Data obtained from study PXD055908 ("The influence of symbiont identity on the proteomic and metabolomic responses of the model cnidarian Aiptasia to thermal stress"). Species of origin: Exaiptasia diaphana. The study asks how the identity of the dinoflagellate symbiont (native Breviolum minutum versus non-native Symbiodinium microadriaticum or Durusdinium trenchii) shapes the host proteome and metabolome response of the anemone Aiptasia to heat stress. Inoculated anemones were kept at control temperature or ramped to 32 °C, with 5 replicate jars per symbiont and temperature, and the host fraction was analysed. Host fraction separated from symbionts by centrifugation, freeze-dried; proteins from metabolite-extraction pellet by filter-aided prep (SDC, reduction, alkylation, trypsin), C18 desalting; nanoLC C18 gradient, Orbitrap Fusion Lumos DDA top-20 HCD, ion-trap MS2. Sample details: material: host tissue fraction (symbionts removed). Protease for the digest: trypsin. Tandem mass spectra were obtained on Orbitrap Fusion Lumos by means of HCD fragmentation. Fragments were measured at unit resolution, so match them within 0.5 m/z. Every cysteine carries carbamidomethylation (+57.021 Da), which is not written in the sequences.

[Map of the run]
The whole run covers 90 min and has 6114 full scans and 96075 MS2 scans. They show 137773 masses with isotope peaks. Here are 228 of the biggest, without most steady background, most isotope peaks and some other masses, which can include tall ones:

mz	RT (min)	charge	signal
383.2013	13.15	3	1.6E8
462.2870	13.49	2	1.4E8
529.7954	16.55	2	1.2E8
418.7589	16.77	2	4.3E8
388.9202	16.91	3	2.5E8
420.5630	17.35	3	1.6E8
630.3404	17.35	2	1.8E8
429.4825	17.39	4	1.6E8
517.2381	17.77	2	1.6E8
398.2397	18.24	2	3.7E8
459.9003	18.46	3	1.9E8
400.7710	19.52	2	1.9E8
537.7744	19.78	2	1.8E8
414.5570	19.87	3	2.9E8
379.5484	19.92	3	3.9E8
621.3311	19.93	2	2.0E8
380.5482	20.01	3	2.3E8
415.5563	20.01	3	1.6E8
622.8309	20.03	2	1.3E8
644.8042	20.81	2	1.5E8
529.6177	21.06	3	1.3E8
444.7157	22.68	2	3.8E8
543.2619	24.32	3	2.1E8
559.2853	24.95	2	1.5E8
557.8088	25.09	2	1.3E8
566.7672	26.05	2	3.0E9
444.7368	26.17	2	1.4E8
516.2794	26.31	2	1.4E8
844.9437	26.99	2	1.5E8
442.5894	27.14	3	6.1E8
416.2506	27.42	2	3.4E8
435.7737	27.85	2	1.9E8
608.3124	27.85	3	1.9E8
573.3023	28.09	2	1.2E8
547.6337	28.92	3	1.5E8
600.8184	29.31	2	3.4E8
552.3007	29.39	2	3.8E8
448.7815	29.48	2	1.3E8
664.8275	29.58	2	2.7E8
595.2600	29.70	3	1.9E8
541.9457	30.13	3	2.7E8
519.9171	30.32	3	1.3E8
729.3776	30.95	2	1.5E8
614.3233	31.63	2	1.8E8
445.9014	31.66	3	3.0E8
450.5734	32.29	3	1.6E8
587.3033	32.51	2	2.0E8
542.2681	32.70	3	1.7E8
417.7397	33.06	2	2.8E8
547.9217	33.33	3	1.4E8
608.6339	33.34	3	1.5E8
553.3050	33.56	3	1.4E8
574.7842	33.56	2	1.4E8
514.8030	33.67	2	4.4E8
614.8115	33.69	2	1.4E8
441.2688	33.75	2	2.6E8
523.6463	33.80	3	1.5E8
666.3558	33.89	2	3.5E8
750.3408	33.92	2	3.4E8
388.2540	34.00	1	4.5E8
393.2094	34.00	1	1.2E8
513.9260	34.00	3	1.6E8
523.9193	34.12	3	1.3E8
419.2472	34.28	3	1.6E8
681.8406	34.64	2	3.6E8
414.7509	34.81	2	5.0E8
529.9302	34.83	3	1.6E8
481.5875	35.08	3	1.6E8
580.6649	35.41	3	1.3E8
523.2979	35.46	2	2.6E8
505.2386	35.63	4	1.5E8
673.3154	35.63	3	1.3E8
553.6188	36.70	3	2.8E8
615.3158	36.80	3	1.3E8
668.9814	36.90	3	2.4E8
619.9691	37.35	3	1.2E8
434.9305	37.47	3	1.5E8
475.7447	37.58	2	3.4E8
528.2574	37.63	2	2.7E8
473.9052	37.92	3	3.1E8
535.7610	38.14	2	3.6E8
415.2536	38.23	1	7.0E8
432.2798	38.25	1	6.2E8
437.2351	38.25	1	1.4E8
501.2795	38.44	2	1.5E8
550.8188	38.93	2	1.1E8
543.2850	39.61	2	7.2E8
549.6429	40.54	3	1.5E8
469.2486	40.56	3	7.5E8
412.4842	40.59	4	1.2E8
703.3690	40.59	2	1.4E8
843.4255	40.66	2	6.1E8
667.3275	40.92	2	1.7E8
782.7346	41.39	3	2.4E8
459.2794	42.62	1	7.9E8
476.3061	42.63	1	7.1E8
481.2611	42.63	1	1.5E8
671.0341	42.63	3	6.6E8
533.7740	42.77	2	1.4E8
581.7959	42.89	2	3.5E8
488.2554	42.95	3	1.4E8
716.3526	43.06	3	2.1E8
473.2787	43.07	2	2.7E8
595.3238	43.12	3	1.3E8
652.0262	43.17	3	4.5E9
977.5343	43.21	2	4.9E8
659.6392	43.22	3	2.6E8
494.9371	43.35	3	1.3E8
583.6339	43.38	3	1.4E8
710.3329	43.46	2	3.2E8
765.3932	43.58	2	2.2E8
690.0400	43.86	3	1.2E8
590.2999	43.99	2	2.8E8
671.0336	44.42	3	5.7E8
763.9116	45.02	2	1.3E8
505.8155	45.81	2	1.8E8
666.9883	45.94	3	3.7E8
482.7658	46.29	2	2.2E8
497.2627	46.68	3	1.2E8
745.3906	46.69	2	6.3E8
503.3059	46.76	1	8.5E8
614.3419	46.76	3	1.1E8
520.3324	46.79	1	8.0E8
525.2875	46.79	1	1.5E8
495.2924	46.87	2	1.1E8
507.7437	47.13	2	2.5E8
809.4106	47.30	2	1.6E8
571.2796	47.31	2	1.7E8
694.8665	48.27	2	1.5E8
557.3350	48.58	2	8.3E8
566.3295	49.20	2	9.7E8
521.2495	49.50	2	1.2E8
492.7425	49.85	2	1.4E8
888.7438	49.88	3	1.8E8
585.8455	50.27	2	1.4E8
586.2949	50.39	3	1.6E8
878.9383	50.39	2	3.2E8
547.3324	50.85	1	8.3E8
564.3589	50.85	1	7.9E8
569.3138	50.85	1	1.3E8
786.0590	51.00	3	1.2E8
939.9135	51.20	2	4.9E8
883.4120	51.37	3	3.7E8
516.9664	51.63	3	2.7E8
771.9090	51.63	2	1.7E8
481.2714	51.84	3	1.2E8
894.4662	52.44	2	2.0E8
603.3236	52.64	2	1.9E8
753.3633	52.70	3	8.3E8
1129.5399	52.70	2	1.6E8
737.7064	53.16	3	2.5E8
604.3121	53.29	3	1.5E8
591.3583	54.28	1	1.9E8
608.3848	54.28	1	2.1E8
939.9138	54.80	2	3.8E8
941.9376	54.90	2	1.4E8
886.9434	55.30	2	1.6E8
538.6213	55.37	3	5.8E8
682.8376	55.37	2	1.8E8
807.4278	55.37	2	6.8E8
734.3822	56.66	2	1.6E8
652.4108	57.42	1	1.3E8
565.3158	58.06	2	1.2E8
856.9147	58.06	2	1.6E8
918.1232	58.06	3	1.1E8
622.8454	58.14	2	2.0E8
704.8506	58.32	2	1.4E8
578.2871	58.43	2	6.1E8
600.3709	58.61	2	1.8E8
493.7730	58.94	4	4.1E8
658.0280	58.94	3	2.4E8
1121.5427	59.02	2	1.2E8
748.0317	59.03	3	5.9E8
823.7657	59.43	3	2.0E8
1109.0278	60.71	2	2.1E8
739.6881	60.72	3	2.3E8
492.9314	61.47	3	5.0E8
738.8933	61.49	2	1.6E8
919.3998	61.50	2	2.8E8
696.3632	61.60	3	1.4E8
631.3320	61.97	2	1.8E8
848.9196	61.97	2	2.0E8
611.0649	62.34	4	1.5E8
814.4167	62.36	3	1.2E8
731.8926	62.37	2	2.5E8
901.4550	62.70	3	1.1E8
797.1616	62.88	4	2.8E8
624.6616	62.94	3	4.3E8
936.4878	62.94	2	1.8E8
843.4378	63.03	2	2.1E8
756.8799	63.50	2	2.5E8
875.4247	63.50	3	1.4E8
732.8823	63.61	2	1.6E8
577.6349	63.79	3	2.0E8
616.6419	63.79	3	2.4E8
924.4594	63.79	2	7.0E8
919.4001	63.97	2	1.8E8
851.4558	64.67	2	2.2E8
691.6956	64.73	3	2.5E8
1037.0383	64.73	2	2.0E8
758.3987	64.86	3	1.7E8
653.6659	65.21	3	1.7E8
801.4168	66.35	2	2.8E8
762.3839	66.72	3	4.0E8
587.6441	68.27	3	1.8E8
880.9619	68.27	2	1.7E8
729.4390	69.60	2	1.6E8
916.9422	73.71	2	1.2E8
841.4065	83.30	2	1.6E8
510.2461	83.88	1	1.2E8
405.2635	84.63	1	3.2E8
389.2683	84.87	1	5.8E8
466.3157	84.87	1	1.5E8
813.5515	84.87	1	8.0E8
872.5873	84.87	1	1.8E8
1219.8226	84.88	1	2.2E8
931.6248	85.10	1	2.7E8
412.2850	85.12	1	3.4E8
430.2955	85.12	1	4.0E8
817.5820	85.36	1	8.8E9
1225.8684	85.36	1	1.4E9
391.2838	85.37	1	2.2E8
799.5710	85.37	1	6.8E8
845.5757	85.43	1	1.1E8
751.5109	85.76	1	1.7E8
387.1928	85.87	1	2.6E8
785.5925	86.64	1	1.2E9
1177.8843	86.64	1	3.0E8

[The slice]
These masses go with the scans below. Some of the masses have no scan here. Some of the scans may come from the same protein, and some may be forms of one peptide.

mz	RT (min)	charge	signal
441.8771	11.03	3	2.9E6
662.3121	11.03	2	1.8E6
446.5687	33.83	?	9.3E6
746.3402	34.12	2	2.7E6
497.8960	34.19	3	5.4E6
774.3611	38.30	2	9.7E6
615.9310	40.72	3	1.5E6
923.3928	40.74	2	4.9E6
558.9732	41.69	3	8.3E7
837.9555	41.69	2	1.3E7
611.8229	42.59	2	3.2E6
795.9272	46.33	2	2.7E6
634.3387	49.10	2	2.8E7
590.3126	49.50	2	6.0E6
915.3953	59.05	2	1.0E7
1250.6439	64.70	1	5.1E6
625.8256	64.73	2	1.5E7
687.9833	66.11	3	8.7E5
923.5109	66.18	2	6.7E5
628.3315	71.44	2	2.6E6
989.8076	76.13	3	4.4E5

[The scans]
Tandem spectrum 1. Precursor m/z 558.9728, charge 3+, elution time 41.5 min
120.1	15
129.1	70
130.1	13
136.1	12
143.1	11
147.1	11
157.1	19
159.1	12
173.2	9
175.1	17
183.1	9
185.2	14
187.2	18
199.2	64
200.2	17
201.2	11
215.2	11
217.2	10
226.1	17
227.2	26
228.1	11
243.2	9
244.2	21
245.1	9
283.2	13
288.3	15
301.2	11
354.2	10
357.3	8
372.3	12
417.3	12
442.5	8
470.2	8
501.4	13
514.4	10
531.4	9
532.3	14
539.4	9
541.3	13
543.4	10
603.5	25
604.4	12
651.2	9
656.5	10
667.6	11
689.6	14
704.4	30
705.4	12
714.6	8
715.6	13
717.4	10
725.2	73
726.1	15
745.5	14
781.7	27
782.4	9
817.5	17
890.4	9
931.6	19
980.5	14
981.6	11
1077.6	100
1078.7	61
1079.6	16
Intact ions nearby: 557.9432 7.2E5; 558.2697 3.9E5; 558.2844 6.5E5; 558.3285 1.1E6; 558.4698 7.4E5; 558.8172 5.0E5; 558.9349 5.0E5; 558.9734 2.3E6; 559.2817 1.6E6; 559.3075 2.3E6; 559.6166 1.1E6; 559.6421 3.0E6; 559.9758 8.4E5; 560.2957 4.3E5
Top hit: ILAGDKPYITADELR, 99%
Assigned peaks:
120.1	15	?
129.1	70	?
130.1	13	?
136.1	12	imm. Y
143.1	11	?
147.1	11	?
157.1	19	y1-H2O
159.1	12	?
173.2	9	?
175.1	17	y1
183.1	9	?
185.2	14	?
187.2	18	?
199.2	64	a2
200.2	17	?
201.2	11	?
215.2	11	?
217.2	10	?
226.1	17	?
227.2	26	b2
228.1	11	?
243.2	9	?
244.2	21	?
245.1	9	?
283.2	13	?
288.3	15	y2
301.2	11	?
354.2	10	?
357.3	8	?
372.3	12	?
417.3	12	y3
442.5	8	?
470.2	8	b5
501.4	13	?
514.4	10	y4-H2O
531.4	9	?
532.3	14	y4
539.4	9	y9 2+
541.3	13	?
543.4	10	?
603.5	25	y10 2+ or y5
604.4	12	?
651.2	9	?
656.5	10	?
667.6	11	?
689.6	14	y12 2+
704.4	30	y6
705.4	12	y6 isotope
714.6	8	?
715.6	13	?
717.4	10	?
725.2	73	y13 2+
726.1	15	?
745.5	14	?
781.7	27	y14 2+
782.4	9	?
817.5	17	y7
890.4	9	?
931.6	19	?
980.5	14	y8
981.6	11	y8 isotope
1077.6	100	y9
1078.7	61	y9 isotope
1079.6	16	?

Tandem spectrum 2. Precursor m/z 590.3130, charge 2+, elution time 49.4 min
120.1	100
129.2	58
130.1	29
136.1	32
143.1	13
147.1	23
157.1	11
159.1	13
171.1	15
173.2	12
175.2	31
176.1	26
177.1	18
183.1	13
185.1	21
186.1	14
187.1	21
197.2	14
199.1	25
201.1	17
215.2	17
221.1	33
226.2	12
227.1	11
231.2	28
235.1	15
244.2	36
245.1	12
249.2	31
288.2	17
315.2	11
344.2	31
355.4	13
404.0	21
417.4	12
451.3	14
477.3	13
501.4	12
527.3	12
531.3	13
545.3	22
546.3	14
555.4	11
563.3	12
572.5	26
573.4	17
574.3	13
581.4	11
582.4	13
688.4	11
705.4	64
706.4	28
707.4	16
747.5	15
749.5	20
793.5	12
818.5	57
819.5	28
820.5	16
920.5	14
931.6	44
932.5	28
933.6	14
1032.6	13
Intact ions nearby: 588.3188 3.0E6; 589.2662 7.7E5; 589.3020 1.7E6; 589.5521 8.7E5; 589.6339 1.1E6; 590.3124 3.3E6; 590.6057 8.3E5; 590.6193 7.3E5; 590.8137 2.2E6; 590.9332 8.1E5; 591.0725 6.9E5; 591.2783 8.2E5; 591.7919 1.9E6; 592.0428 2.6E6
Top hit: FTLLCQELR, 99%
Assigned peaks:
120.1	100	?
129.2	58	?
130.1	29	?
136.1	32	?
143.1	13	?
147.1	23	?
157.1	11	y1-H2O
159.1	13	?
171.1	15	?
173.2	12	?
175.2	31	y1
176.1	26	?
177.1	18	?
183.1	13	?
185.1	21	?
186.1	14	?
187.1	21	?
197.2	14	?
199.1	25	?
201.1	17	?
215.2	17	?
221.1	33	a2
226.2	12	?
227.1	11	?
231.2	28	b2-H2O
235.1	15	?
244.2	36	?
245.1	12	?
249.2	31	b2
288.2	17	y2
315.2	11	?
344.2	31	b3-H2O
355.4	13	?
404.0	21	?
417.4	12	y3
451.3	14	?
477.3	13	?
501.4	12	?
527.3	12	y4-H2O
531.3	13	?
545.3	22	y4
546.3	14	?
555.4	11	?
563.3	12	?
572.5	26	?
573.4	17	?
574.3	13	?
581.4	11	precursor-H2O 2+
582.4	13	?
688.4	11	?
705.4	64	y5
706.4	28	y5 isotope
707.4	16	?
747.5	15	?
749.5	20	?
793.5	12	?
818.5	57	y6
819.5	28	y6 isotope
820.5	16	?
920.5	14	?
931.6	44	y7
932.5	28	y7 isotope
933.6	14	?
1032.6	13	y8

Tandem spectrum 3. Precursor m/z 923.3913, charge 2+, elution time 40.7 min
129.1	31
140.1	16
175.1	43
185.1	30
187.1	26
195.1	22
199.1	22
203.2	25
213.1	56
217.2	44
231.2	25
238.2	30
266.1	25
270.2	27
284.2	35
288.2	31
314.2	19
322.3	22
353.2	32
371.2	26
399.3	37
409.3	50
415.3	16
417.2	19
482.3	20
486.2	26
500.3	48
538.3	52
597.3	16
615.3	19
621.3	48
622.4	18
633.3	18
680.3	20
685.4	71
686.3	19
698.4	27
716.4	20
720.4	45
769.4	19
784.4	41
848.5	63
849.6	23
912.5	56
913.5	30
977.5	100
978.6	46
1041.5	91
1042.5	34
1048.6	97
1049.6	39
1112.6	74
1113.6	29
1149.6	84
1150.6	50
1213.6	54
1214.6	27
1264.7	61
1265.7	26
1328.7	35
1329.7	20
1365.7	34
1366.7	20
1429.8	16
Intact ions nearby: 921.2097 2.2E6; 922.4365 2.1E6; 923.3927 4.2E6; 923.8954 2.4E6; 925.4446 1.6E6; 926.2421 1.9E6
Top hit: ETADTDTAEQVM[Oxidation]ESFR, 99%
Assigned peaks:
129.1	31	?
140.1	16	?
175.1	43	y1
185.1	30	?
187.1	26	?
195.1	22	?
199.1	22	?
203.2	25	a2
213.1	56	b2-H2O
217.2	44	?
231.2	25	b2
238.2	30	?
266.1	25	?
270.2	27	?
284.2	35	b3-H2O
288.2	31	?
314.2	19	?
322.3	22	y2
353.2	32	?
371.2	26	?
399.3	37	b4-H2O
409.3	50	y3
415.3	16	?
417.2	19	b4
482.3	20	?
486.2	26	?
500.3	48	b5-H2O
538.3	52	y4
597.3	16	?
615.3	19	b6-H2O
621.3	48	?
622.4	18	?
633.3	18	b6
680.3	20	?
685.4	71	y5
686.3	19	y5 isotope
698.4	27	?
716.4	20	b7-H2O
720.4	45	?
769.4	19	?
784.4	41	y6
848.5	63	?
849.6	23	?
912.5	56	y7
913.5	30	y7 isotope
977.5	100	?
978.6	46	?
1041.5	91	y8
1042.5	34	y8 isotope
1048.6	97	?
1049.6	39	?
1112.6	74	y9
1113.6	29	y9 isotope
1149.6	84	?
1150.6	50	?
1213.6	54	y10
1214.6	27	y10 isotope
1264.7	61	?
1265.7	26	?
1328.7	35	y11
1329.7	20	y11 isotope
1365.7	34	?
1366.7	20	?
1429.8	16	y12

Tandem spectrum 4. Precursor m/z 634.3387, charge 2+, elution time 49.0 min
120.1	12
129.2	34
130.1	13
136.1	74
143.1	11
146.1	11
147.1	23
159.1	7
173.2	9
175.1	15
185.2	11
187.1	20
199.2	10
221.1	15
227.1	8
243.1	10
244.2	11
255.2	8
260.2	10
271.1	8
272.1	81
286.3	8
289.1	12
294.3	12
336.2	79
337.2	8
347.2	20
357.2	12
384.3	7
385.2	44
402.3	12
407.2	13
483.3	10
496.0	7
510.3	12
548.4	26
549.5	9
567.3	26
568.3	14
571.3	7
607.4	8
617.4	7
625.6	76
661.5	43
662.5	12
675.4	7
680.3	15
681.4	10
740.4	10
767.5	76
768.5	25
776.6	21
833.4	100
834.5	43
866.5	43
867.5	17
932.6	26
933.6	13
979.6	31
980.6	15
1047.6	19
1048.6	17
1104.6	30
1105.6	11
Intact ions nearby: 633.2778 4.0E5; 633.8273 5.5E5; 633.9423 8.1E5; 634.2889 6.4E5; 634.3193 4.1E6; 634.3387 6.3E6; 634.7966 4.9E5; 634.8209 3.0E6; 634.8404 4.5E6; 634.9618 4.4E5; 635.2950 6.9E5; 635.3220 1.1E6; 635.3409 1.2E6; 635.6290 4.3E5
Top hit: QCLVSLGYSLK, 99%
Assigned peaks:
120.1	12	?
129.2	34	y1-H2O
130.1	13	?
136.1	74	imm. Y
143.1	11	?
146.1	11	?
147.1	23	y1
159.1	7	?
173.2	9	?
175.1	15	?
185.2	11	?
187.1	20	?
199.2	10	?
221.1	15	?
227.1	8	?
243.1	10	?
244.2	11	?
255.2	8	?
260.2	10	y2
271.1	8	b2-H2O
272.1	81	b2-NH3
286.3	8	?
289.1	12	b2
294.3	12	?
336.2	79	?
337.2	8	?
347.2	20	y3
357.2	12	?
384.3	7	?
385.2	44	b3-NH3
402.3	12	b3
407.2	13	?
483.3	10	b4-H2O
496.0	7	?
510.3	12	y4
548.4	26	?
549.5	9	?
567.3	26	y5
568.3	14	?
571.3	7	b5-NH3
607.4	8	?
617.4	7	?
625.6	76	precursor-H2O 2+
661.5	43	?
662.5	12	?
675.4	7	?
680.3	15	y6
681.4	10	?
740.4	10	b7-H2O
767.5	76	y7
768.5	25	y7 isotope
776.6	21	?
833.4	100	?
834.5	43	?
866.5	43	y8
867.5	17	y8 isotope
932.6	26	?
933.6	13	?
979.6	31	y9
980.6	15	y9 isotope
1047.6	19	?
1048.6	17	?
1104.6	30	b10-NH3
1105.6	11	b10-NH3 isotope

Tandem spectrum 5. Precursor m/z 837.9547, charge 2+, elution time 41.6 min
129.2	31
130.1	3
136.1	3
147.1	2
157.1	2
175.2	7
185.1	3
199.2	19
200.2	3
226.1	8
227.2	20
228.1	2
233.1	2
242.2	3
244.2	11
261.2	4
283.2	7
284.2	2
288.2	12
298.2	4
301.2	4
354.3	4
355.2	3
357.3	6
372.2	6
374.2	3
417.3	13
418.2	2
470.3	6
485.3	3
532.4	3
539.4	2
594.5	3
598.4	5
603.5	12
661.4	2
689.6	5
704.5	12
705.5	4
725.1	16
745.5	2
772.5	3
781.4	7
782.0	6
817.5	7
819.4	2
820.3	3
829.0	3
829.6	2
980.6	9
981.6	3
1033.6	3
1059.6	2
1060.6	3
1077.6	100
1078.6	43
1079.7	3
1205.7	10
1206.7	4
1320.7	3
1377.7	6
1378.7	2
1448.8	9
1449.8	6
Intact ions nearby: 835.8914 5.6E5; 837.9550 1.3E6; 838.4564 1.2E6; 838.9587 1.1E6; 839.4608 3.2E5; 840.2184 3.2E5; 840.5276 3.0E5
Same neutral mass as scan 1, at another charge and at about the same time. The peaks in common include scan 1's y3, y4, y6, y7, y8, y9, y9 2+ and y13 2+.
Top hit: ILAGDKPYITADELR, 99%
Assigned peaks:
129.2	31	?
130.1	3	?
136.1	3	imm. Y
147.1	2	?
157.1	2	y1-H2O
175.2	7	y1
185.1	3	?
199.2	19	a2
200.2	3	?
226.1	8	?
227.2	20	b2
228.1	2	?
233.1	2	?
242.2	3	?
244.2	11	?
261.2	4	?
283.2	7	?
284.2	2	?
288.2	12	y2
298.2	4	b3
301.2	4	?
354.3	4	?
355.2	3	?
357.3	6	?
372.2	6	?
374.2	3	?
417.3	13	y3
418.2	2	y3 isotope
470.3	6	b5
485.3	3	?
532.4	3	y4
539.4	2	y9 2+
594.5	3	?
598.4	5	b6
603.5	12	y10 2+ or y5
661.4	2	?
689.6	5	?
704.5	12	y6
705.5	4	y6 isotope
725.1	16	y13 2+
745.5	2	?
772.5	3	?
781.4	7	?
782.0	6	?
817.5	7	y7
819.4	2	?
820.3	3	?
829.0	3	precursor-H2O 2+
829.6	2	?
980.6	9	y8
981.6	3	y8 isotope
1033.6	3	?
1059.6	2	y9-H2O
1060.6	3	y9-NH3
1077.6	100	y9
1078.6	43	y9 isotope
1079.7	3	?
1205.7	10	y10
1206.7	4	y10 isotope
1320.7	3	y11
1377.7	6	y12
1378.7	2	y12 isotope
1448.8	9	y13
1449.8	6	y13 isotope

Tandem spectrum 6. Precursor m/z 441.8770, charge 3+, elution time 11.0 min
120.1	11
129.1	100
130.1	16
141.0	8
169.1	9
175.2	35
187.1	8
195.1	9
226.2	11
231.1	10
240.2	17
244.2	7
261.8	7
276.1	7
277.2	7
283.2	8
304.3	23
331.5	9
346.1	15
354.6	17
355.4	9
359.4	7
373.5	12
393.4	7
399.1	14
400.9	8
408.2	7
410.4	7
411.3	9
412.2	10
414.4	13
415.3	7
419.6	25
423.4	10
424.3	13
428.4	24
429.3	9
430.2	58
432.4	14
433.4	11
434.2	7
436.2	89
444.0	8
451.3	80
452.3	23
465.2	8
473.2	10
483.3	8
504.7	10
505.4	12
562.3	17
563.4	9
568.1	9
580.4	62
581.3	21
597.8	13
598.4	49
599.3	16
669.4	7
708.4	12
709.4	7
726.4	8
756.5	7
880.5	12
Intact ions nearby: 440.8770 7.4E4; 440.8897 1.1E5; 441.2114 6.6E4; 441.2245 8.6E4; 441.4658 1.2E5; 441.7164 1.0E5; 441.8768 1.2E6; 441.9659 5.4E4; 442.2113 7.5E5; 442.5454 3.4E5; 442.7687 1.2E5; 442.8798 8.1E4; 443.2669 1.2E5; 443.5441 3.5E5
Top hit: EGEKGDKEFER, 99%
Assigned peaks:
120.1	11	imm. F
129.1	100	?
130.1	16	?
141.0	8	?
169.1	9	b2-H2O
175.2	35	y1
187.1	8	b2
195.1	9	?
226.2	11	y3 2+
231.1	10	?
240.2	17	?
244.2	7	?
261.8	7	?
276.1	7	?
277.2	7	?
283.2	8	?
304.3	23	y2
331.5	9	?
346.1	15	?
354.6	17	?
355.4	9	?
359.4	7	?
373.5	12	?
393.4	7	?
399.1	14	y10 3+
400.9	8	?
408.2	7	?
410.4	7	?
411.3	9	?
412.2	10	y6 2+
414.4	13	?
415.3	7	?
419.6	25	?
423.4	10	?
424.3	13	?
428.4	24	b8-H2O 2+
429.3	9	?
430.2	58	?
432.4	14	?
433.4	11	?
434.2	7	?
436.2	89	precursor-H2O 3+
444.0	8	?
451.3	80	y3
452.3	23	y3 isotope
465.2	8	?
473.2	10	?
483.3	8	b5-H2O
504.7	10	y8 2+
505.4	12	?
562.3	17	y4-H2O
563.4	9	?
568.1	9	?
580.4	62	y4
581.3	21	y4 isotope
597.8	13	y10 2+
598.4	49	?
599.3	16	?
669.4	7	?
708.4	12	y5
709.4	7	y5 isotope
726.4	8	b7-H2O
756.5	7	?
880.5	12	y7

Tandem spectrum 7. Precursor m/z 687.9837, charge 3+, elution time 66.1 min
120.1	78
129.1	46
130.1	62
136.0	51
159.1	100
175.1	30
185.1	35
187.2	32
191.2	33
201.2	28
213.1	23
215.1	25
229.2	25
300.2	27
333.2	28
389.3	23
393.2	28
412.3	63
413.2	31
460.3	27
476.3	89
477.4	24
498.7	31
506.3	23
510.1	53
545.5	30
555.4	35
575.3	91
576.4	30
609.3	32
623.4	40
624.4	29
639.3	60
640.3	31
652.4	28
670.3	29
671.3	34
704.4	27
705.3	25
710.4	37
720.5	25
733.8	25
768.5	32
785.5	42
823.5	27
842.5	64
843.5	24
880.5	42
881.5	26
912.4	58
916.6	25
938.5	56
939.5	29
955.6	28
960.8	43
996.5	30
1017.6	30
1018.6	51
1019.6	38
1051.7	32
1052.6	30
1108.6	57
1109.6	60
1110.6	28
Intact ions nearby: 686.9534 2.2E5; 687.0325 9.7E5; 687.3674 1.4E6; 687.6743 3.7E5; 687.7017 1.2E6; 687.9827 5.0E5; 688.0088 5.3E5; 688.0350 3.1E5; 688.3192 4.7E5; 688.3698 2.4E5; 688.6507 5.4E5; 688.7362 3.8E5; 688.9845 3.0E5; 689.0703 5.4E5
Top hit: KFGFDGLDLDWEYPGM[Oxidation]R, 98%
Assigned peaks:
120.1	78	imm. F
129.1	46	?
130.1	62	?
136.0	51	imm. Y
159.1	100	imm. W
175.1	30	y1
185.1	35	?
187.2	32	?
191.2	33	?
201.2	28	?
213.1	23	?
215.1	25	?
229.2	25	?
300.2	27	?
333.2	28	b3
389.3	23	?
393.2	28	?
412.3	63	?
413.2	31	?
460.3	27	?
476.3	89	y4
477.4	24	y4 isotope
498.7	31	?
506.3	23	?
510.1	53	?
545.5	30	?
555.4	35	?
575.3	91	?
576.4	30	?
609.3	32	?
623.4	40	?
624.4	29	?
639.3	60	y5
640.3	31	y5 isotope
652.4	28	b6
670.3	29	?
671.3	34	?
704.4	27	?
705.3	25	?
710.4	37	?
720.5	25	?
733.8	25	?
768.5	32	y6
785.5	42	?
823.5	27	?
842.5	64	b14 2+
843.5	24	?
880.5	42	b8
881.5	26	b8 isotope
912.4	58	?
916.6	25	?
938.5	56	?
939.5	29	?
955.6	28	?
960.8	43	?
996.5	30	?
1017.6	30	?
1018.6	51	?
1019.6	38	?
1051.7	32	?
1052.6	30	?
1108.6	57	b10
1109.6	60	?
1110.6	28	?

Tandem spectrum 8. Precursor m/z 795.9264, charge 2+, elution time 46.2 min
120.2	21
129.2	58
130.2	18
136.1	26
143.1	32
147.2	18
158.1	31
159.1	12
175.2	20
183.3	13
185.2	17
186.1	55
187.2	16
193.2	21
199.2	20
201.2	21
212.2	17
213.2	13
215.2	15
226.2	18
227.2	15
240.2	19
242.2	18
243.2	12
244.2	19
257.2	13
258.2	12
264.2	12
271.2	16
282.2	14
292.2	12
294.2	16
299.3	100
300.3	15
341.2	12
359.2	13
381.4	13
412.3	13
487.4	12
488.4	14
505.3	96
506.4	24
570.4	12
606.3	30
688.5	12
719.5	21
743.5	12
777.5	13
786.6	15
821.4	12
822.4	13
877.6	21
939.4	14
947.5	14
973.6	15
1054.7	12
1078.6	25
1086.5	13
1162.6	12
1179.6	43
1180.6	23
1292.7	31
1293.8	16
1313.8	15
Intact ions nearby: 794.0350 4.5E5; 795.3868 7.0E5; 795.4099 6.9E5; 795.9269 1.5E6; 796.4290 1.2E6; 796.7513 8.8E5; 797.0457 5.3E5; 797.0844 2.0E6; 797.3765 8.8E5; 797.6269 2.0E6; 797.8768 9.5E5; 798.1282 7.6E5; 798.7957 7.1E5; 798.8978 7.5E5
Top hit: NAIITSNGTLTPNFK, 99%
Assigned peaks:
120.2	21	imm. F
129.2	58	y1-H2O
130.2	18	?
136.1	26	?
143.1	32	?
147.2	18	y1
158.1	31	a2
159.1	12	?
175.2	20	?
183.3	13	?
185.2	17	?
186.1	55	b2
187.2	16	?
193.2	21	?
199.2	20	?
201.2	21	?
212.2	17	?
213.2	13	?
215.2	15	?
226.2	18	?
227.2	15	?
240.2	19	?
242.2	18	?
243.2	12	?
244.2	19	?
257.2	13	?
258.2	12	?
264.2	12	?
271.2	16	a3
282.2	14	b3-NH3
292.2	12	?
294.2	16	y2
299.3	100	b3
300.3	15	?
341.2	12	?
359.2	13	?
381.4	13	?
412.3	13	b4
487.4	12	y4-H2O or y9-H2O 2+
488.4	14	?
505.3	96	y4
506.4	24	y4 isotope
570.4	12	?
606.3	30	y5
688.5	12	?
719.5	21	y6
743.5	12	a8
777.5	13	?
786.6	15	?
821.4	12	?
822.4	13	?
877.6	21	y8
939.4	14	?
947.5	14	?
973.6	15	?
1054.7	12	?
1078.6	25	y10
1086.5	13	b11
1162.6	12	y11-NH3
1179.6	43	y11
1180.6	23	y11 isotope
1292.7	31	y12
1293.8	16	y12 isotope
1313.8	15	?

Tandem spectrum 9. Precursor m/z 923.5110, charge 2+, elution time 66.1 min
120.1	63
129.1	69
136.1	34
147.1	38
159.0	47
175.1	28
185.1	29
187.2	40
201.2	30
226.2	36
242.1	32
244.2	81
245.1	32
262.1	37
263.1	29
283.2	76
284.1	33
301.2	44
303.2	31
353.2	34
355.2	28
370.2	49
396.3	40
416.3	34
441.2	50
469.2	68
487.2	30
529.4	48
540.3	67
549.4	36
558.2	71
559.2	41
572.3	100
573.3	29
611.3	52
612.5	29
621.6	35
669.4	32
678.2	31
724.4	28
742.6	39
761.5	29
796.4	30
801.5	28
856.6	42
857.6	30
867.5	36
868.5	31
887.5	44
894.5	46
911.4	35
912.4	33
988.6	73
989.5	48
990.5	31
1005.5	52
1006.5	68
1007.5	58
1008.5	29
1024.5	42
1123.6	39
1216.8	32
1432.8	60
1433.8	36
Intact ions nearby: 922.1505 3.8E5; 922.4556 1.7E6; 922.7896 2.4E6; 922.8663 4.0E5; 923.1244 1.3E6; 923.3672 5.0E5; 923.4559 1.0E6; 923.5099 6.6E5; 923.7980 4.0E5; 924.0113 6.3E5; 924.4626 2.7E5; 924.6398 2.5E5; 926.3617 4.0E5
Top hit: AGATISEDLTSASLIIGVK, 99%
Assigned peaks:
120.1	63	?
129.1	69	b2
136.1	34	?
147.1	38	y1
159.0	47	?
175.1	28	?
185.1	29	?
187.2	40	?
201.2	30	?
226.2	36	?
242.1	32	?
244.2	81	?
245.1	32	?
262.1	37	?
263.1	29	?
283.2	76	b4-H2O
284.1	33	?
301.2	44	b4
303.2	31	y3
353.2	34	?
355.2	28	?
370.2	49	?
396.3	40	b5-H2O
416.3	34	y4
441.2	50	?
469.2	68	?
487.2	30	?
529.4	48	y5
540.3	67	?
549.4	36	?
558.2	71	?
559.2	41	?
572.3	100	?
573.3	29	?
611.3	52	?
612.5	29	?
621.6	35	?
669.4	32	?
678.2	31	?
724.4	28	?
742.6	39	?
761.5	29	?
796.4	30	?
801.5	28	?
856.6	42	?
857.6	30	?
867.5	36	?
868.5	31	?
887.5	44	y9
894.5	46	?
911.4	35	?
912.4	33	?
988.6	73	y10
989.5	48	y10 isotope
990.5	31	?
1005.5	52	?
1006.5	68	?
1007.5	58	?
1008.5	29	?
1024.5	42	?
1123.6	39	?
1216.8	32	y12
1432.8	60	y14
1433.8	36	y14 isotope

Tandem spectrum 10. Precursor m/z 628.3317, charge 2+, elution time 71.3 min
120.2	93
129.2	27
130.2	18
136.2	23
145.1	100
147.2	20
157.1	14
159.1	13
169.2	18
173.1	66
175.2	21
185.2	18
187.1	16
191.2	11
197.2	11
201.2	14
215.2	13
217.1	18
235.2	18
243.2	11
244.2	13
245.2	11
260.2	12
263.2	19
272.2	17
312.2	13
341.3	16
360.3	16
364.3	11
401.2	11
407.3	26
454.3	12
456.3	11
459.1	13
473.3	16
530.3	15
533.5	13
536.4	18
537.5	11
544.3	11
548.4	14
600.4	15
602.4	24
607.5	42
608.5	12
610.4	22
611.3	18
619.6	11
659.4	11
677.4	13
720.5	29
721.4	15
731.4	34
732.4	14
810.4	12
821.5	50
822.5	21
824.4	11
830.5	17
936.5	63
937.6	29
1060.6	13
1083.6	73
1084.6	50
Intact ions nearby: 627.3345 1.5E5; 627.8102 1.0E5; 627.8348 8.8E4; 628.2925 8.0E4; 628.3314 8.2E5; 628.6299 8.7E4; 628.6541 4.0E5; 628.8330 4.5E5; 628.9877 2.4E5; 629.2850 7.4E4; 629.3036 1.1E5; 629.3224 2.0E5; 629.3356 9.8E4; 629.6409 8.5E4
Top hit: TAFDTLAEFLK, 99%
Assigned peaks:
120.2	93	imm. F
129.2	27	y1-H2O
130.2	18	?
136.2	23	?
145.1	100	a2
147.2	20	y1
157.1	14	?
159.1	13	?
169.2	18	?
173.1	66	b2
175.2	21	?
185.2	18	?
187.1	16	?
191.2	11	?
197.2	11	?
201.2	14	?
215.2	13	?
217.1	18	?
235.2	18	?
243.2	11	?
244.2	13	?
245.2	11	?
260.2	12	y2
263.2	19	?
272.2	17	?
312.2	13	?
341.3	16	?
360.3	16	?
364.3	11	?
401.2	11	?
407.3	26	y3
454.3	12	?
456.3	11	?
459.1	13	?
473.3	16	?
530.3	15	?
533.5	13	?
536.4	18	y4
537.5	11	?
544.3	11	?
548.4	14	?
600.4	15	?
602.4	24	?
607.5	42	y5
608.5	12	y5 isotope
610.4	22	?
611.3	18	?
619.6	11	precursor-H2O 2+
659.4	11	?
677.4	13	?
720.5	29	y6
721.4	15	y6 isotope
731.4	34	?
732.4	14	?
810.4	12	?
821.5	50	y7
822.5	21	y7 isotope
824.4	11	?
830.5	17	?
936.5	63	y8
937.6	29	y8 isotope
1060.6	13	?
1083.6	73	y9
1084.6	50	y9 isotope

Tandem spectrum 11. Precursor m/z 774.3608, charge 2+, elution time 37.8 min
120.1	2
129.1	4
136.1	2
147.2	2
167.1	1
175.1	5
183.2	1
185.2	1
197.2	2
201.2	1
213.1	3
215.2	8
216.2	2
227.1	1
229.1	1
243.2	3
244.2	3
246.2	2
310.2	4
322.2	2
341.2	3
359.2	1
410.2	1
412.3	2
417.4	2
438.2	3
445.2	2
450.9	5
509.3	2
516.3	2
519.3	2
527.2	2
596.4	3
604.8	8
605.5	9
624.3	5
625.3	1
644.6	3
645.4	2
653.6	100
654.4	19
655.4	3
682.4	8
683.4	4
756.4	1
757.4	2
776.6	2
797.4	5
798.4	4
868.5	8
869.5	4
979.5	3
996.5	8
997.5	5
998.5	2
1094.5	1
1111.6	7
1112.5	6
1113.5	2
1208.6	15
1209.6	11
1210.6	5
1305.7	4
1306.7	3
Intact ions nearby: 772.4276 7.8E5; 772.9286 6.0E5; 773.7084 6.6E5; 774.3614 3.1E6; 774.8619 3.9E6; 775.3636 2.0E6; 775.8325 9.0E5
Top hit: ELPPDQADYCIAR, 99%
Assigned peaks:
120.1	2	?
129.1	4	?
136.1	2	imm. Y
147.2	2	?
167.1	1	?
175.1	5	y1
183.2	1	?
185.2	1	?
197.2	2	?
201.2	1	?
213.1	3	?
215.2	8	a2
216.2	2	?
227.1	1	?
229.1	1	?
243.2	3	b2
244.2	3	?
246.2	2	y2
310.2	4	?
322.2	2	b3-H2O
341.2	3	y3-H2O
359.2	1	?
410.2	1	?
412.3	2	?
417.4	2	?
438.2	3	?
445.2	2	?
450.9	5	?
509.3	2	?
516.3	2	?
519.3	2	y4
527.2	2	?
596.4	3	?
604.8	8	y10 2+
605.5	9	?
624.3	5	?
625.3	1	?
644.6	3	?
645.4	2	?
653.6	100	y11 2+
654.4	19	?
655.4	3	?
682.4	8	y5
683.4	4	y5 isotope
756.4	1	?
757.4	2	?
776.6	2	?
797.4	5	y6
798.4	4	?
868.5	8	y7
869.5	4	y7 isotope
979.5	3	y8-NH3
996.5	8	y8
997.5	5	y8 isotope
998.5	2	?
1094.5	1	?
1111.6	7	y9
1112.5	6	y9 isotope
1113.5	2	?
1208.6	15	y10
1209.6	11	y10 isotope
1210.6	5	?
1305.7	4	y11
1306.7	3	y11 isotope

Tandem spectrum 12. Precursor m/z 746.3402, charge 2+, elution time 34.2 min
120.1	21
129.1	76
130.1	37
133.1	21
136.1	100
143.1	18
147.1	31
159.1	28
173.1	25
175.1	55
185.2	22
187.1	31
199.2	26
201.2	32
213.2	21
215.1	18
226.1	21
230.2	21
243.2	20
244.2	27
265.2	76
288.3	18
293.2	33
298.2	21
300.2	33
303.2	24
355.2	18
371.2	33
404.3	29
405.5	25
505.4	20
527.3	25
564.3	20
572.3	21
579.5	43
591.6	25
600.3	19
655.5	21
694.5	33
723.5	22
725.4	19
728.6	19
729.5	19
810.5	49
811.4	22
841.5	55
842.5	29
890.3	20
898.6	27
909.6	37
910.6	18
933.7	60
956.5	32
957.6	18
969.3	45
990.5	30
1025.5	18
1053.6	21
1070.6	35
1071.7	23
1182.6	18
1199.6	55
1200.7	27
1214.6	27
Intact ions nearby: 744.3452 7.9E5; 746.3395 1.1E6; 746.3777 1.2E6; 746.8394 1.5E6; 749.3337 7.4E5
Top hit: YEENDFDLYKR, 99%
Assigned peaks:
120.1	21	imm. F
129.1	76	?
130.1	37	?
133.1	21	?
136.1	100	?
143.1	18	?
147.1	31	?
159.1	28	?
173.1	25	?
175.1	55	y1
185.2	22	?
187.1	31	?
199.2	26	?
201.2	32	?
213.2	21	?
215.1	18	?
226.1	21	?
230.2	21	?
243.2	20	?
244.2	27	?
265.2	76	a2
288.3	18	?
293.2	33	b2
298.2	21	?
300.2	33	?
303.2	24	y2
355.2	18	?
371.2	33	?
404.3	29	b3-H2O
405.5	25	?
505.4	20	?
527.3	25	?
564.3	20	?
572.3	21	?
579.5	43	y4
591.6	25	?
600.3	19	y9 2+
655.5	21	?
694.5	33	y5
723.5	22	?
725.4	19	?
728.6	19	?
729.5	19	?
810.5	49	?
811.4	22	?
841.5	55	y6
842.5	29	y6 isotope
890.3	20	?
898.6	27	?
909.6	37	?
910.6	18	?
933.7	60	?
956.5	32	y7
957.6	18	y7 isotope
969.3	45	?
990.5	30	?
1025.5	18	?
1053.6	21	?
1070.6	35	y8
1071.7	23	y8 isotope
1182.6	18	y9-NH3
1199.6	55	y9
1200.7	27	y9 isotope
1214.6	27	?

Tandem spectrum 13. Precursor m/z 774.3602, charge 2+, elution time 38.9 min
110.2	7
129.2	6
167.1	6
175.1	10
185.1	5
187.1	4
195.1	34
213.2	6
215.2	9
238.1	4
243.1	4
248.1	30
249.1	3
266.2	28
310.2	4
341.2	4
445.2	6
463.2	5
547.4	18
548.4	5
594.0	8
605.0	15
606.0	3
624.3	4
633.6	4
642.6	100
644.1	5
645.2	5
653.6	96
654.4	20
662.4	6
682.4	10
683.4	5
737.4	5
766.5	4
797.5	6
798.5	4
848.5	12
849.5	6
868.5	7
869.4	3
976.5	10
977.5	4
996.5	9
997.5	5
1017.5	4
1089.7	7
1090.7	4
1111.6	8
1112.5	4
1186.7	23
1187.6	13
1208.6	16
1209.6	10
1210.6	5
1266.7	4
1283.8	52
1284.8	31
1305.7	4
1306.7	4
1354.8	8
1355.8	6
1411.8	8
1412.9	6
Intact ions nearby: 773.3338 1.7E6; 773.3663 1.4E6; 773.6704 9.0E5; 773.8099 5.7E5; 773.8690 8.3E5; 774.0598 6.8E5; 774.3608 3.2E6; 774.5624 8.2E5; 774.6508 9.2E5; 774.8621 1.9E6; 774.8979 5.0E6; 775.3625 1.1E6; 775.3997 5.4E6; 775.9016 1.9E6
Same precursor as scan 11. Recurring here: that scan's y6, y7, y8, y9, y10, y10 2+, y11 and y11 2+.
Top hit: ELPPDQADYCIAR, 99%
Assigned peaks:
110.2	7	?
129.2	6	?
167.1	6	?
175.1	10	y1
185.1	5	?
187.1	4	?
195.1	34	?
213.2	6	?
215.2	9	a2
238.1	4	?
243.1	4	b2
248.1	30	?
249.1	3	?
266.2	28	?
310.2	4	?
341.2	4	y3-H2O
445.2	6	?
463.2	5	?
547.4	18	y9-H2O 2+
548.4	5	?
594.0	8	?
605.0	15	y10 2+
606.0	3	?
624.3	4	?
633.6	4	?
642.6	100	?
644.1	5	?
645.2	5	?
653.6	96	y11 2+
654.4	20	?
662.4	6	b6-H2O
682.4	10	y5
683.4	5	y5 isotope
737.4	5	?
766.5	4	?
797.5	6	y6
798.5	4	?
848.5	12	b8-H2O
849.5	6	?
868.5	7	y7
869.4	3	y7 isotope
976.5	10	?
977.5	4	?
996.5	9	y8
997.5	5	y8 isotope
1017.5	4	?
1089.7	7	?
1090.7	4	?
1111.6	8	y9
1112.5	4	y9 isotope
1186.7	23	?
1187.6	13	?
1208.6	16	y10
1209.6	10	y10 isotope
1210.6	5	?
1266.7	4	?
1283.8	52	?
1284.8	31	?
1305.7	4	y11
1306.7	4	y11 isotope
1354.8	8	?
1355.8	6	?
1411.8	8	?
1412.9	6	?

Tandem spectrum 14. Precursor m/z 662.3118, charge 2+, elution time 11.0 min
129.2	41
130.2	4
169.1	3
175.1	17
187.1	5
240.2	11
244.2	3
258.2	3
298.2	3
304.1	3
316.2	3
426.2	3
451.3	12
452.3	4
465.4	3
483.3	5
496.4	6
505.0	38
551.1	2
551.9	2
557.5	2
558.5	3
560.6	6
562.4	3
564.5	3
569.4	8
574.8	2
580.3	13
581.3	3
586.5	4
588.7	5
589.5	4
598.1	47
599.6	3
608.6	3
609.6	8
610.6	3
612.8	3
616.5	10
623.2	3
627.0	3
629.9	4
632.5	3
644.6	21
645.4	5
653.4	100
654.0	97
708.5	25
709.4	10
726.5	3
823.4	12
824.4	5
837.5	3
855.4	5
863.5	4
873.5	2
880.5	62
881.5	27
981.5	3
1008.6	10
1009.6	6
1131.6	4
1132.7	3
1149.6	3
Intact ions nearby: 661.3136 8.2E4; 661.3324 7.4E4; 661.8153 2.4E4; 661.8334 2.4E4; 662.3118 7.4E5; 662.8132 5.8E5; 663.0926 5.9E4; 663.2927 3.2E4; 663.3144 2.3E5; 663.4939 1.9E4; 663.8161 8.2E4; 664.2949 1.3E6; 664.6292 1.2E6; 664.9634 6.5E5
The same neutral mass as scan 6, at another charge and at about the same time. The peaks in common include that scan's y1, y2, y3, y4, y5, y7, y8 2+ and y10 2+.
Top hit: EGEKGDKEFER, 99%
Assigned peaks:
129.2	41	?
130.2	4	?
169.1	3	b2-H2O
175.1	17	y1
187.1	5	b2
240.2	11	?
244.2	3	?
258.2	3	?
298.2	3	b3-H2O
304.1	3	y2
316.2	3	b3
426.2	3	b4-H2O
451.3	12	y3
452.3	4	y3 isotope
465.4	3	?
483.3	5	b5-H2O
496.4	6	?
505.0	38	y8 2+
551.1	2	?
551.9	2	?
557.5	2	?
558.5	3	?
560.6	6	?
562.4	3	?
564.5	3	?
569.4	8	y9 2+
574.8	2	?
580.3	13	y4
581.3	3	y4 isotope
586.5	4	?
588.7	5	?
589.5	4	?
598.1	47	y10 2+
599.6	3	?
608.6	3	?
609.6	8	?
610.6	3	?
612.8	3	?
616.5	10	b6
623.2	3	?
627.0	3	?
629.9	4	?
632.5	3	?
644.6	21	?
645.4	5	?
653.4	100	precursor-H2O 2+
654.0	97	?
708.5	25	y5
709.4	10	y5 isotope
726.5	3	b7-H2O
823.4	12	y6
824.4	5	y6 isotope
837.5	3	?
855.4	5	b8-H2O
863.5	4	y7-NH3
873.5	2	b8
880.5	62	y7
881.5	27	y7 isotope
981.5	3	?
1008.6	10	y8
1009.6	6	y8 isotope
1131.6	4	b10-H2O
1132.7	3	?
1149.6	3	b10

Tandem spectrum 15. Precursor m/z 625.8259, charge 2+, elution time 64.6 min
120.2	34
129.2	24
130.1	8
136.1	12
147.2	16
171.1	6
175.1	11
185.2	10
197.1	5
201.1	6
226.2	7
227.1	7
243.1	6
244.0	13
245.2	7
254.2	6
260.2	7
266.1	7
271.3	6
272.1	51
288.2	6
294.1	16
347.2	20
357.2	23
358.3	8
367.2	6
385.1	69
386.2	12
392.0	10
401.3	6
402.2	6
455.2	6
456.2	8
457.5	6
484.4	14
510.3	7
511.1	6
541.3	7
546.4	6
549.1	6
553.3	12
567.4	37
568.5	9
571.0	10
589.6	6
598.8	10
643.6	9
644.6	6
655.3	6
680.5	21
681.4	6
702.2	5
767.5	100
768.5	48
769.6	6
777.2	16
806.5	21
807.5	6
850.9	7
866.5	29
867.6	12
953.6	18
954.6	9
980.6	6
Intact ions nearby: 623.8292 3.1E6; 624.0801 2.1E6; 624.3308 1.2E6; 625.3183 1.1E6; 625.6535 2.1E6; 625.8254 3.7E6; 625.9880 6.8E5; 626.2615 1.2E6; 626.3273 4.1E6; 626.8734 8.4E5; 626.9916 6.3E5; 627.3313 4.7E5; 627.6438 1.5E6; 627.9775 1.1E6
Compared with scan 4, this peptide measures about 17.03 Da lighter. Recurring here: that scan's y1, y2, y3, y4, y5, y6, y7 and y8. Moved by the same mass: that scan's b2 to 272.1, b3 to 385.1.
Top hit: [Gln->pyro-Glu]-QCLVSLGYSLK, 99%
Assigned peaks:
120.2	34	?
129.2	24	y1-H2O
130.1	8	?
136.1	12	imm. Y
147.2	16	y1
171.1	6	?
175.1	11	?
185.2	10	?
197.1	5	?
201.1	6	?
226.2	7	?
227.1	7	?
243.1	6	?
244.0	13	?
245.2	7	?
254.2	6	b2-H2O
260.2	7	y2
266.1	7	?
271.3	6	?
272.1	51	b2
288.2	6	?
294.1	16	?
347.2	20	y3
357.2	23	a3
358.3	8	?
367.2	6	b3-H2O
385.1	69	b3
386.2	12	b3 isotope
392.0	10	?
401.3	6	?
402.2	6	?
455.2	6	?
456.2	8	a4
457.5	6	?
484.4	14	b4
510.3	7	y4
511.1	6	?
541.3	7	?
546.4	6	?
549.1	6	?
553.3	12	b5-H2O
567.4	37	y5
568.5	9	y5 isotope
571.0	10	?
589.6	6	?
598.8	10	?
643.6	9	?
644.6	6	?
655.3	6	?
680.5	21	y6
681.4	6	y6 isotope
702.2	5	?
767.5	100	y7
768.5	48	y7 isotope
769.6	6	?
777.2	16	?
806.5	21	?
807.5	6	?
850.9	7	?
866.5	29	y8
867.6	12	y8 isotope
953.6	18	?
954.6	9	?
980.6	6	?

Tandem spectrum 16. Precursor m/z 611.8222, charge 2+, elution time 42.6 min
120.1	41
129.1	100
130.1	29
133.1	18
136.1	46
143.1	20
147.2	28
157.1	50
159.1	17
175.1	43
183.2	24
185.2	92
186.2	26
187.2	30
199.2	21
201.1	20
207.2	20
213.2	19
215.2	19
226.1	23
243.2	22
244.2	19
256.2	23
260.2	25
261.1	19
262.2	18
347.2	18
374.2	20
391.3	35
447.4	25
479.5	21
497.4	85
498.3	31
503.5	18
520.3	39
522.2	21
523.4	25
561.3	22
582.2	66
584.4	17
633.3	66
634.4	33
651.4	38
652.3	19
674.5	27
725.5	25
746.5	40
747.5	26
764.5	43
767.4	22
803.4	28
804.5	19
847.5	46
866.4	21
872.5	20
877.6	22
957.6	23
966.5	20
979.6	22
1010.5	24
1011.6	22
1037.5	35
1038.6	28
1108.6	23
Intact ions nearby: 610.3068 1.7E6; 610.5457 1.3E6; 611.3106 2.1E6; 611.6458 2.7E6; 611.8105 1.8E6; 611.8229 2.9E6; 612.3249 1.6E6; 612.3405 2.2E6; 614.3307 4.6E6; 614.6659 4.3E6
Top hit: LAAYELGEDIK picked at isotope +1, 99%
Assigned peaks:
120.1	41	?
129.1	100	y1-H2O
130.1	29	?
133.1	18	?
136.1	46	imm. Y
143.1	20	?
147.2	28	y1
157.1	50	a2
159.1	17	?
175.1	43	?
183.2	24	?
185.2	92	b2
186.2	26	?
187.2	30	?
199.2	21	?
201.1	20	?
207.2	20	?
213.2	19	?
215.2	19	?
226.1	23	?
243.2	22	y2-NH3
244.2	19	?
256.2	23	b3
260.2	25	y2
261.1	19	?
262.2	18	?
347.2	18	?
374.2	20	?
391.3	35	a4
447.4	25	?
479.5	21	?
497.4	85	?
498.3	31	?
503.5	18	?
520.3	39	?
522.2	21	?
523.4	25	?
561.3	22	y5
582.2	66	?
584.4	17	?
633.3	66	?
634.4	33	?
651.4	38	?
652.3	19	?
674.5	27	y6
725.5	25	?
746.5	40	?
747.5	26	?
764.5	43	?
767.4	22	?
803.4	28	y7
804.5	19	?
847.5	46	b8
866.4	21	?
872.5	20	?
877.6	22	?
957.6	23	?
966.5	20	y8
979.6	22	?
1010.5	24	?
1011.6	22	?
1037.5	35	y9
1038.6	28	y9 isotope
1108.6	23	y10

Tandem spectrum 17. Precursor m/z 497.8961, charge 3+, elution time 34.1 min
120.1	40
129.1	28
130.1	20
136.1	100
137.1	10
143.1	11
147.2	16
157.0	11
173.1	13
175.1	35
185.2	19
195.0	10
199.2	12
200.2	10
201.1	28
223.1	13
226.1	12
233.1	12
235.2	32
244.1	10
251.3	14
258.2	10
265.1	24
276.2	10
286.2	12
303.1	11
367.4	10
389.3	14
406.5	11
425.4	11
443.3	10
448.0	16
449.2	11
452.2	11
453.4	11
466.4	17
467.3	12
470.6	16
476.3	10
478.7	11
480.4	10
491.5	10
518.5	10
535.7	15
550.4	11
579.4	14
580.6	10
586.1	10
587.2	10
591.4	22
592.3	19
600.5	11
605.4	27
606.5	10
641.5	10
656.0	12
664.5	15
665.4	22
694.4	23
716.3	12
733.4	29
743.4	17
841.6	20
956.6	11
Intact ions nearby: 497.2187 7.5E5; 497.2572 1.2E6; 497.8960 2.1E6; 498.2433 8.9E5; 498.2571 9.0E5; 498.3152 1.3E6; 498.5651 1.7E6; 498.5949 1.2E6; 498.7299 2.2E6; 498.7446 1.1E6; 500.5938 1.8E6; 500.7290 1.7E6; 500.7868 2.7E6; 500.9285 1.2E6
The same neutral mass as scan 12, at another charge and at about the same time. The peaks in common include that scan's y1, y2, y4, y5, y6, y7 and y9 2+.
Top hit: YEENDFDLYKR, 99%
Assigned peaks:
120.1	40	imm. F
129.1	28	?
130.1	20	?
136.1	100	imm. Y
137.1	10	?
143.1	11	?
147.2	16	?
157.0	11	?
173.1	13	?
175.1	35	y1
185.2	19	?
195.0	10	?
199.2	12	?
200.2	10	?
201.1	28	?
223.1	13	?
226.1	12	?
233.1	12	?
235.2	32	?
244.1	10	?
251.3	14	?
258.2	10	?
265.1	24	?
276.2	10	?
286.2	12	y2-NH3
303.1	11	y2
367.4	10	?
389.3	14	?
406.5	11	?
425.4	11	?
443.3	10	?
448.0	16	?
449.2	11	?
452.2	11	?
453.4	11	?
466.4	17	y3
467.3	12	?
470.6	16	?
476.3	10	?
478.7	11	y7 2+
480.4	10	?
491.5	10	?
518.5	10	?
535.7	15	?
550.4	11	?
579.4	14	y4
580.6	10	?
586.1	10	?
587.2	10	?
591.4	22	?
592.3	19	?
600.5	11	y9 2+
605.4	27	?
606.5	10	?
641.5	10	?
656.0	12	?
664.5	15	?
665.4	22	?
694.4	23	y5
716.3	12	?
733.4	29	?
743.4	17	?
841.6	20	y6
956.6	11	y7

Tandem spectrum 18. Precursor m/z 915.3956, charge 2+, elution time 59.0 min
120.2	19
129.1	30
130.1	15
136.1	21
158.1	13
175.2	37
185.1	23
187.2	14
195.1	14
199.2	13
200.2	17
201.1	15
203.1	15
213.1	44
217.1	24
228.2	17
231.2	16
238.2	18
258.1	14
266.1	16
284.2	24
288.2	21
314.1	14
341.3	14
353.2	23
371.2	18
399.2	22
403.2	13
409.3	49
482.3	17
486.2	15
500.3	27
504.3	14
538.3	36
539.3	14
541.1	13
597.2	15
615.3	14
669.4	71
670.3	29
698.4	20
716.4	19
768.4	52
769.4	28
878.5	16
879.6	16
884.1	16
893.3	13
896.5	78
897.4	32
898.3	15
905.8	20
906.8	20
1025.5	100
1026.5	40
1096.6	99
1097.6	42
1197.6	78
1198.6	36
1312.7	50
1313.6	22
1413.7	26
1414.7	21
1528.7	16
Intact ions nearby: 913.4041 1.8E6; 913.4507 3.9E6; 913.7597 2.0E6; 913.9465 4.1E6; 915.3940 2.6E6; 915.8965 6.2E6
Compared with scan 3, this peptide measures about 15.99 Da lighter. Shared peaks include scan 3's b2, y1, y3 and y4. Shifted by that mass: scan 3's y5 to 669.4, y6 to 768.4, y7 to 896.5, y8 to 1025.5, y9 to 1096.6.
Top hit: ETADTDTAEQVMESFR, 99%
Assigned peaks:
120.2	19	imm. F
129.1	30	?
130.1	15	?
136.1	21	?
158.1	13	y1-NH3
175.2	37	y1
185.1	23	?
187.2	14	?
195.1	14	?
199.2	13	?
200.2	17	?
201.1	15	?
203.1	15	a2
213.1	44	b2-H2O
217.1	24	?
228.2	17	?
231.2	16	b2
238.2	18	?
258.1	14	?
266.1	16	?
284.2	24	b3-H2O
288.2	21	?
314.1	14	?
341.3	14	?
353.2	23	?
371.2	18	?
399.2	22	b4-H2O
403.2	13	?
409.3	49	y3
482.3	17	?
486.2	15	?
500.3	27	b5-H2O
504.3	14	?
538.3	36	y4
539.3	14	y4 isotope
541.1	13	?
597.2	15	?
615.3	14	b6-H2O
669.4	71	y5
670.3	29	y5 isotope
698.4	20	y12-H2O 2+
716.4	19	b7-H2O
768.4	52	y6
769.4	28	y6 isotope
878.5	16	y7-H2O
879.6	16	?
884.1	16	?
893.3	13	?
896.5	78	y7
897.4	32	y7 isotope
898.3	15	?
905.8	20	?
906.8	20	?
1025.5	100	y8
1026.5	40	y8 isotope
1096.6	99	y9
1097.6	42	y9 isotope
1197.6	78	y10
1198.6	36	y10 isotope
1312.7	50	y11
1313.6	22	y11 isotope
1413.7	26	y12
1414.7	21	y12 isotope
1528.7	16	y13

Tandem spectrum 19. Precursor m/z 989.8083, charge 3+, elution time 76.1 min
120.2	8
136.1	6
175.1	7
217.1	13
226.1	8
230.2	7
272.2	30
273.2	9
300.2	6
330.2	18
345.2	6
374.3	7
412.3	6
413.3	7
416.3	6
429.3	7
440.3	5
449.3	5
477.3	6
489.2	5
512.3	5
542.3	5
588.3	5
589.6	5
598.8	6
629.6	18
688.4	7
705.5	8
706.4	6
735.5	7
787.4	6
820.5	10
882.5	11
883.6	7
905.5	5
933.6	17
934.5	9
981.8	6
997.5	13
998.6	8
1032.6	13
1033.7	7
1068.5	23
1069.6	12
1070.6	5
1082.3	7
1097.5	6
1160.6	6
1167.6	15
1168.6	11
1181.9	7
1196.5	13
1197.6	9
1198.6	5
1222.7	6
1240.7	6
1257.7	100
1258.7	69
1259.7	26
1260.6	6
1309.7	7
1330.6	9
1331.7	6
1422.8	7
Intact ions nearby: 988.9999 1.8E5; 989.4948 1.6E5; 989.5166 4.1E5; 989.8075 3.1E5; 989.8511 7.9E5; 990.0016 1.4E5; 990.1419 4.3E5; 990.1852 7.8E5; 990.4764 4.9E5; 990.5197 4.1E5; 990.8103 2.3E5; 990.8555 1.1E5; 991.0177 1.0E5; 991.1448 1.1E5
Top hit: EENINHSSEGVLVTQYVADFFVDQAR, 99%
Assigned peaks:
120.2	8	imm. F
136.1	6	imm. Y
175.1	7	y1
217.1	13	?
226.1	8	?
230.2	7	?
272.2	30	?
273.2	9	?
300.2	6	?
330.2	18	?
345.2	6	a3
374.3	7	y3
412.3	6	?
413.3	7	?
416.3	6	?
429.3	7	?
440.3	5	?
449.3	5	?
477.3	6	?
489.2	5	y4
512.3	5	?
542.3	5	?
588.3	5	y5
589.6	5	?
598.8	6	b11 2+
629.6	18	?
688.4	7	?
705.5	8	?
706.4	6	?
735.5	7	y6
787.4	6	?
820.5	10	?
882.5	11	y7
883.6	7	y7 isotope
905.5	5	?
933.6	17	?
934.5	9	?
981.8	6	?
997.5	13	y8
998.6	8	y8 isotope
1032.6	13	?
1033.7	7	?
1068.5	23	y9
1069.6	12	y9 isotope
1070.6	5	?
1082.3	7	?
1097.5	6	b10
1160.6	6	?
1167.6	15	y10
1168.6	11	y10 isotope
1181.9	7	?
1196.5	13	b11
1197.6	9	b11 isotope
1198.6	5	?
1222.7	6	?
1240.7	6	?
1257.7	100	?
1258.7	69	?
1259.7	26	?
1260.6	6	?
1309.7	7	b12
1330.6	9	y11
1331.7	6	y11 isotope
1422.8	7	?

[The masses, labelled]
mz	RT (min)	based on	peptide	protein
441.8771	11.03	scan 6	EGEKGDKEFER	Uncharacterized protein (A0A913WUE9)
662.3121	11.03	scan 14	EGEKGDKEFER	Uncharacterized protein (A0A913WUE9)
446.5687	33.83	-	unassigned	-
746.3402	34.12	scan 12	YEENDFDLYKR	GH18 domain-containing protein (A0A913XC78)
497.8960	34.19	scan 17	YEENDFDLYKR	GH18 domain-containing protein (A0A913XC78)
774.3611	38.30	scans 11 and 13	ELPPDQADYCIAR	Uncharacterized protein (A0A913WUE9)
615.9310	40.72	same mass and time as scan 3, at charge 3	ETADTDTAEQVM[Oxidation]ESFR	Uncharacterized protein (A0A913WUE9)
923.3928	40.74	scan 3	ETADTDTAEQVM[Oxidation]ESFR	Uncharacterized protein (A0A913WUE9)
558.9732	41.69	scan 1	ILAGDKPYITADELR	Uncharacterized protein (A0A913WUE9)
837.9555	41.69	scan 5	ILAGDKPYITADELR	Uncharacterized protein (A0A913WUE9)
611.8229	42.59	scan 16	LAAYELGEDIK picked at isotope +1	Saccharopine dehydrogenase (NAD(+), L-glutamate-forming) (A0A913XEK7)
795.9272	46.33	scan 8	NAIITSNGTLTPNFK	Saccharopine dehydrogenase (NAD(+), L-glutamate-forming) (A0A913XEK7)
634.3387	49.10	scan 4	QCLVSLGYSLK	Uncharacterized protein (A0A913WUE9)
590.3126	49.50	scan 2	FTLLCQELR	GH18 domain-containing protein (A0A913XC78)
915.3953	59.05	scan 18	ETADTDTAEQVMESFR	Uncharacterized protein (A0A913WUE9)
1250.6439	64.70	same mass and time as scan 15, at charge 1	[Gln->pyro-Glu]-QCLVSLGYSLK	Uncharacterized protein (A0A913WUE9)
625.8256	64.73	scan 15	[Gln->pyro-Glu]-QCLVSLGYSLK	Uncharacterized protein (A0A913WUE9)
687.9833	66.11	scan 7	KFGFDGLDLDWEYPGM[Oxidation]R	GH18 domain-containing protein (A0A913XC78)
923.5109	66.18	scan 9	AGATISEDLTSASLIIGVK	Saccharopine dehydrogenase (NAD(+), L-glutamate-forming) (A0A913XEK7)
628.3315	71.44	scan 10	TAFDTLAEFLK	Saccharopine dehydrogenase (NAD(+), L-glutamate-forming) (A0A913XEK7)
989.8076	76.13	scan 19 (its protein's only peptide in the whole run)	EENINHSSEGVLVTQYVADFFVDQAR	folate gamma-glutamyl hydrolase (A0A913X6V6) (rests on one peptide)

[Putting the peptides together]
- Scans 1, 3, 4, 5, 6, 11, 13, 14, 15 and 18: 5 peptides of Uncharacterized protein (A0A913WUE9). These scans cover residues 762-783, 808-838 and 840-852 of its 881 residues.
- Scans 2, 7, 12 and 17: 3 peptides of GH18 domain-containing protein (A0A913XC78). These scans cover residues 74-84, 136-152 and 163-171 of its 487 residues.
- Scans 8, 9, 10 and 16: 4 peptides of Saccharopine dehydrogenase (NAD(+), L-glutamate-forming) (A0A913XEK7). These scans cover residues 85-103, 206-216, 456-470 and 828-838 of its 940 residues.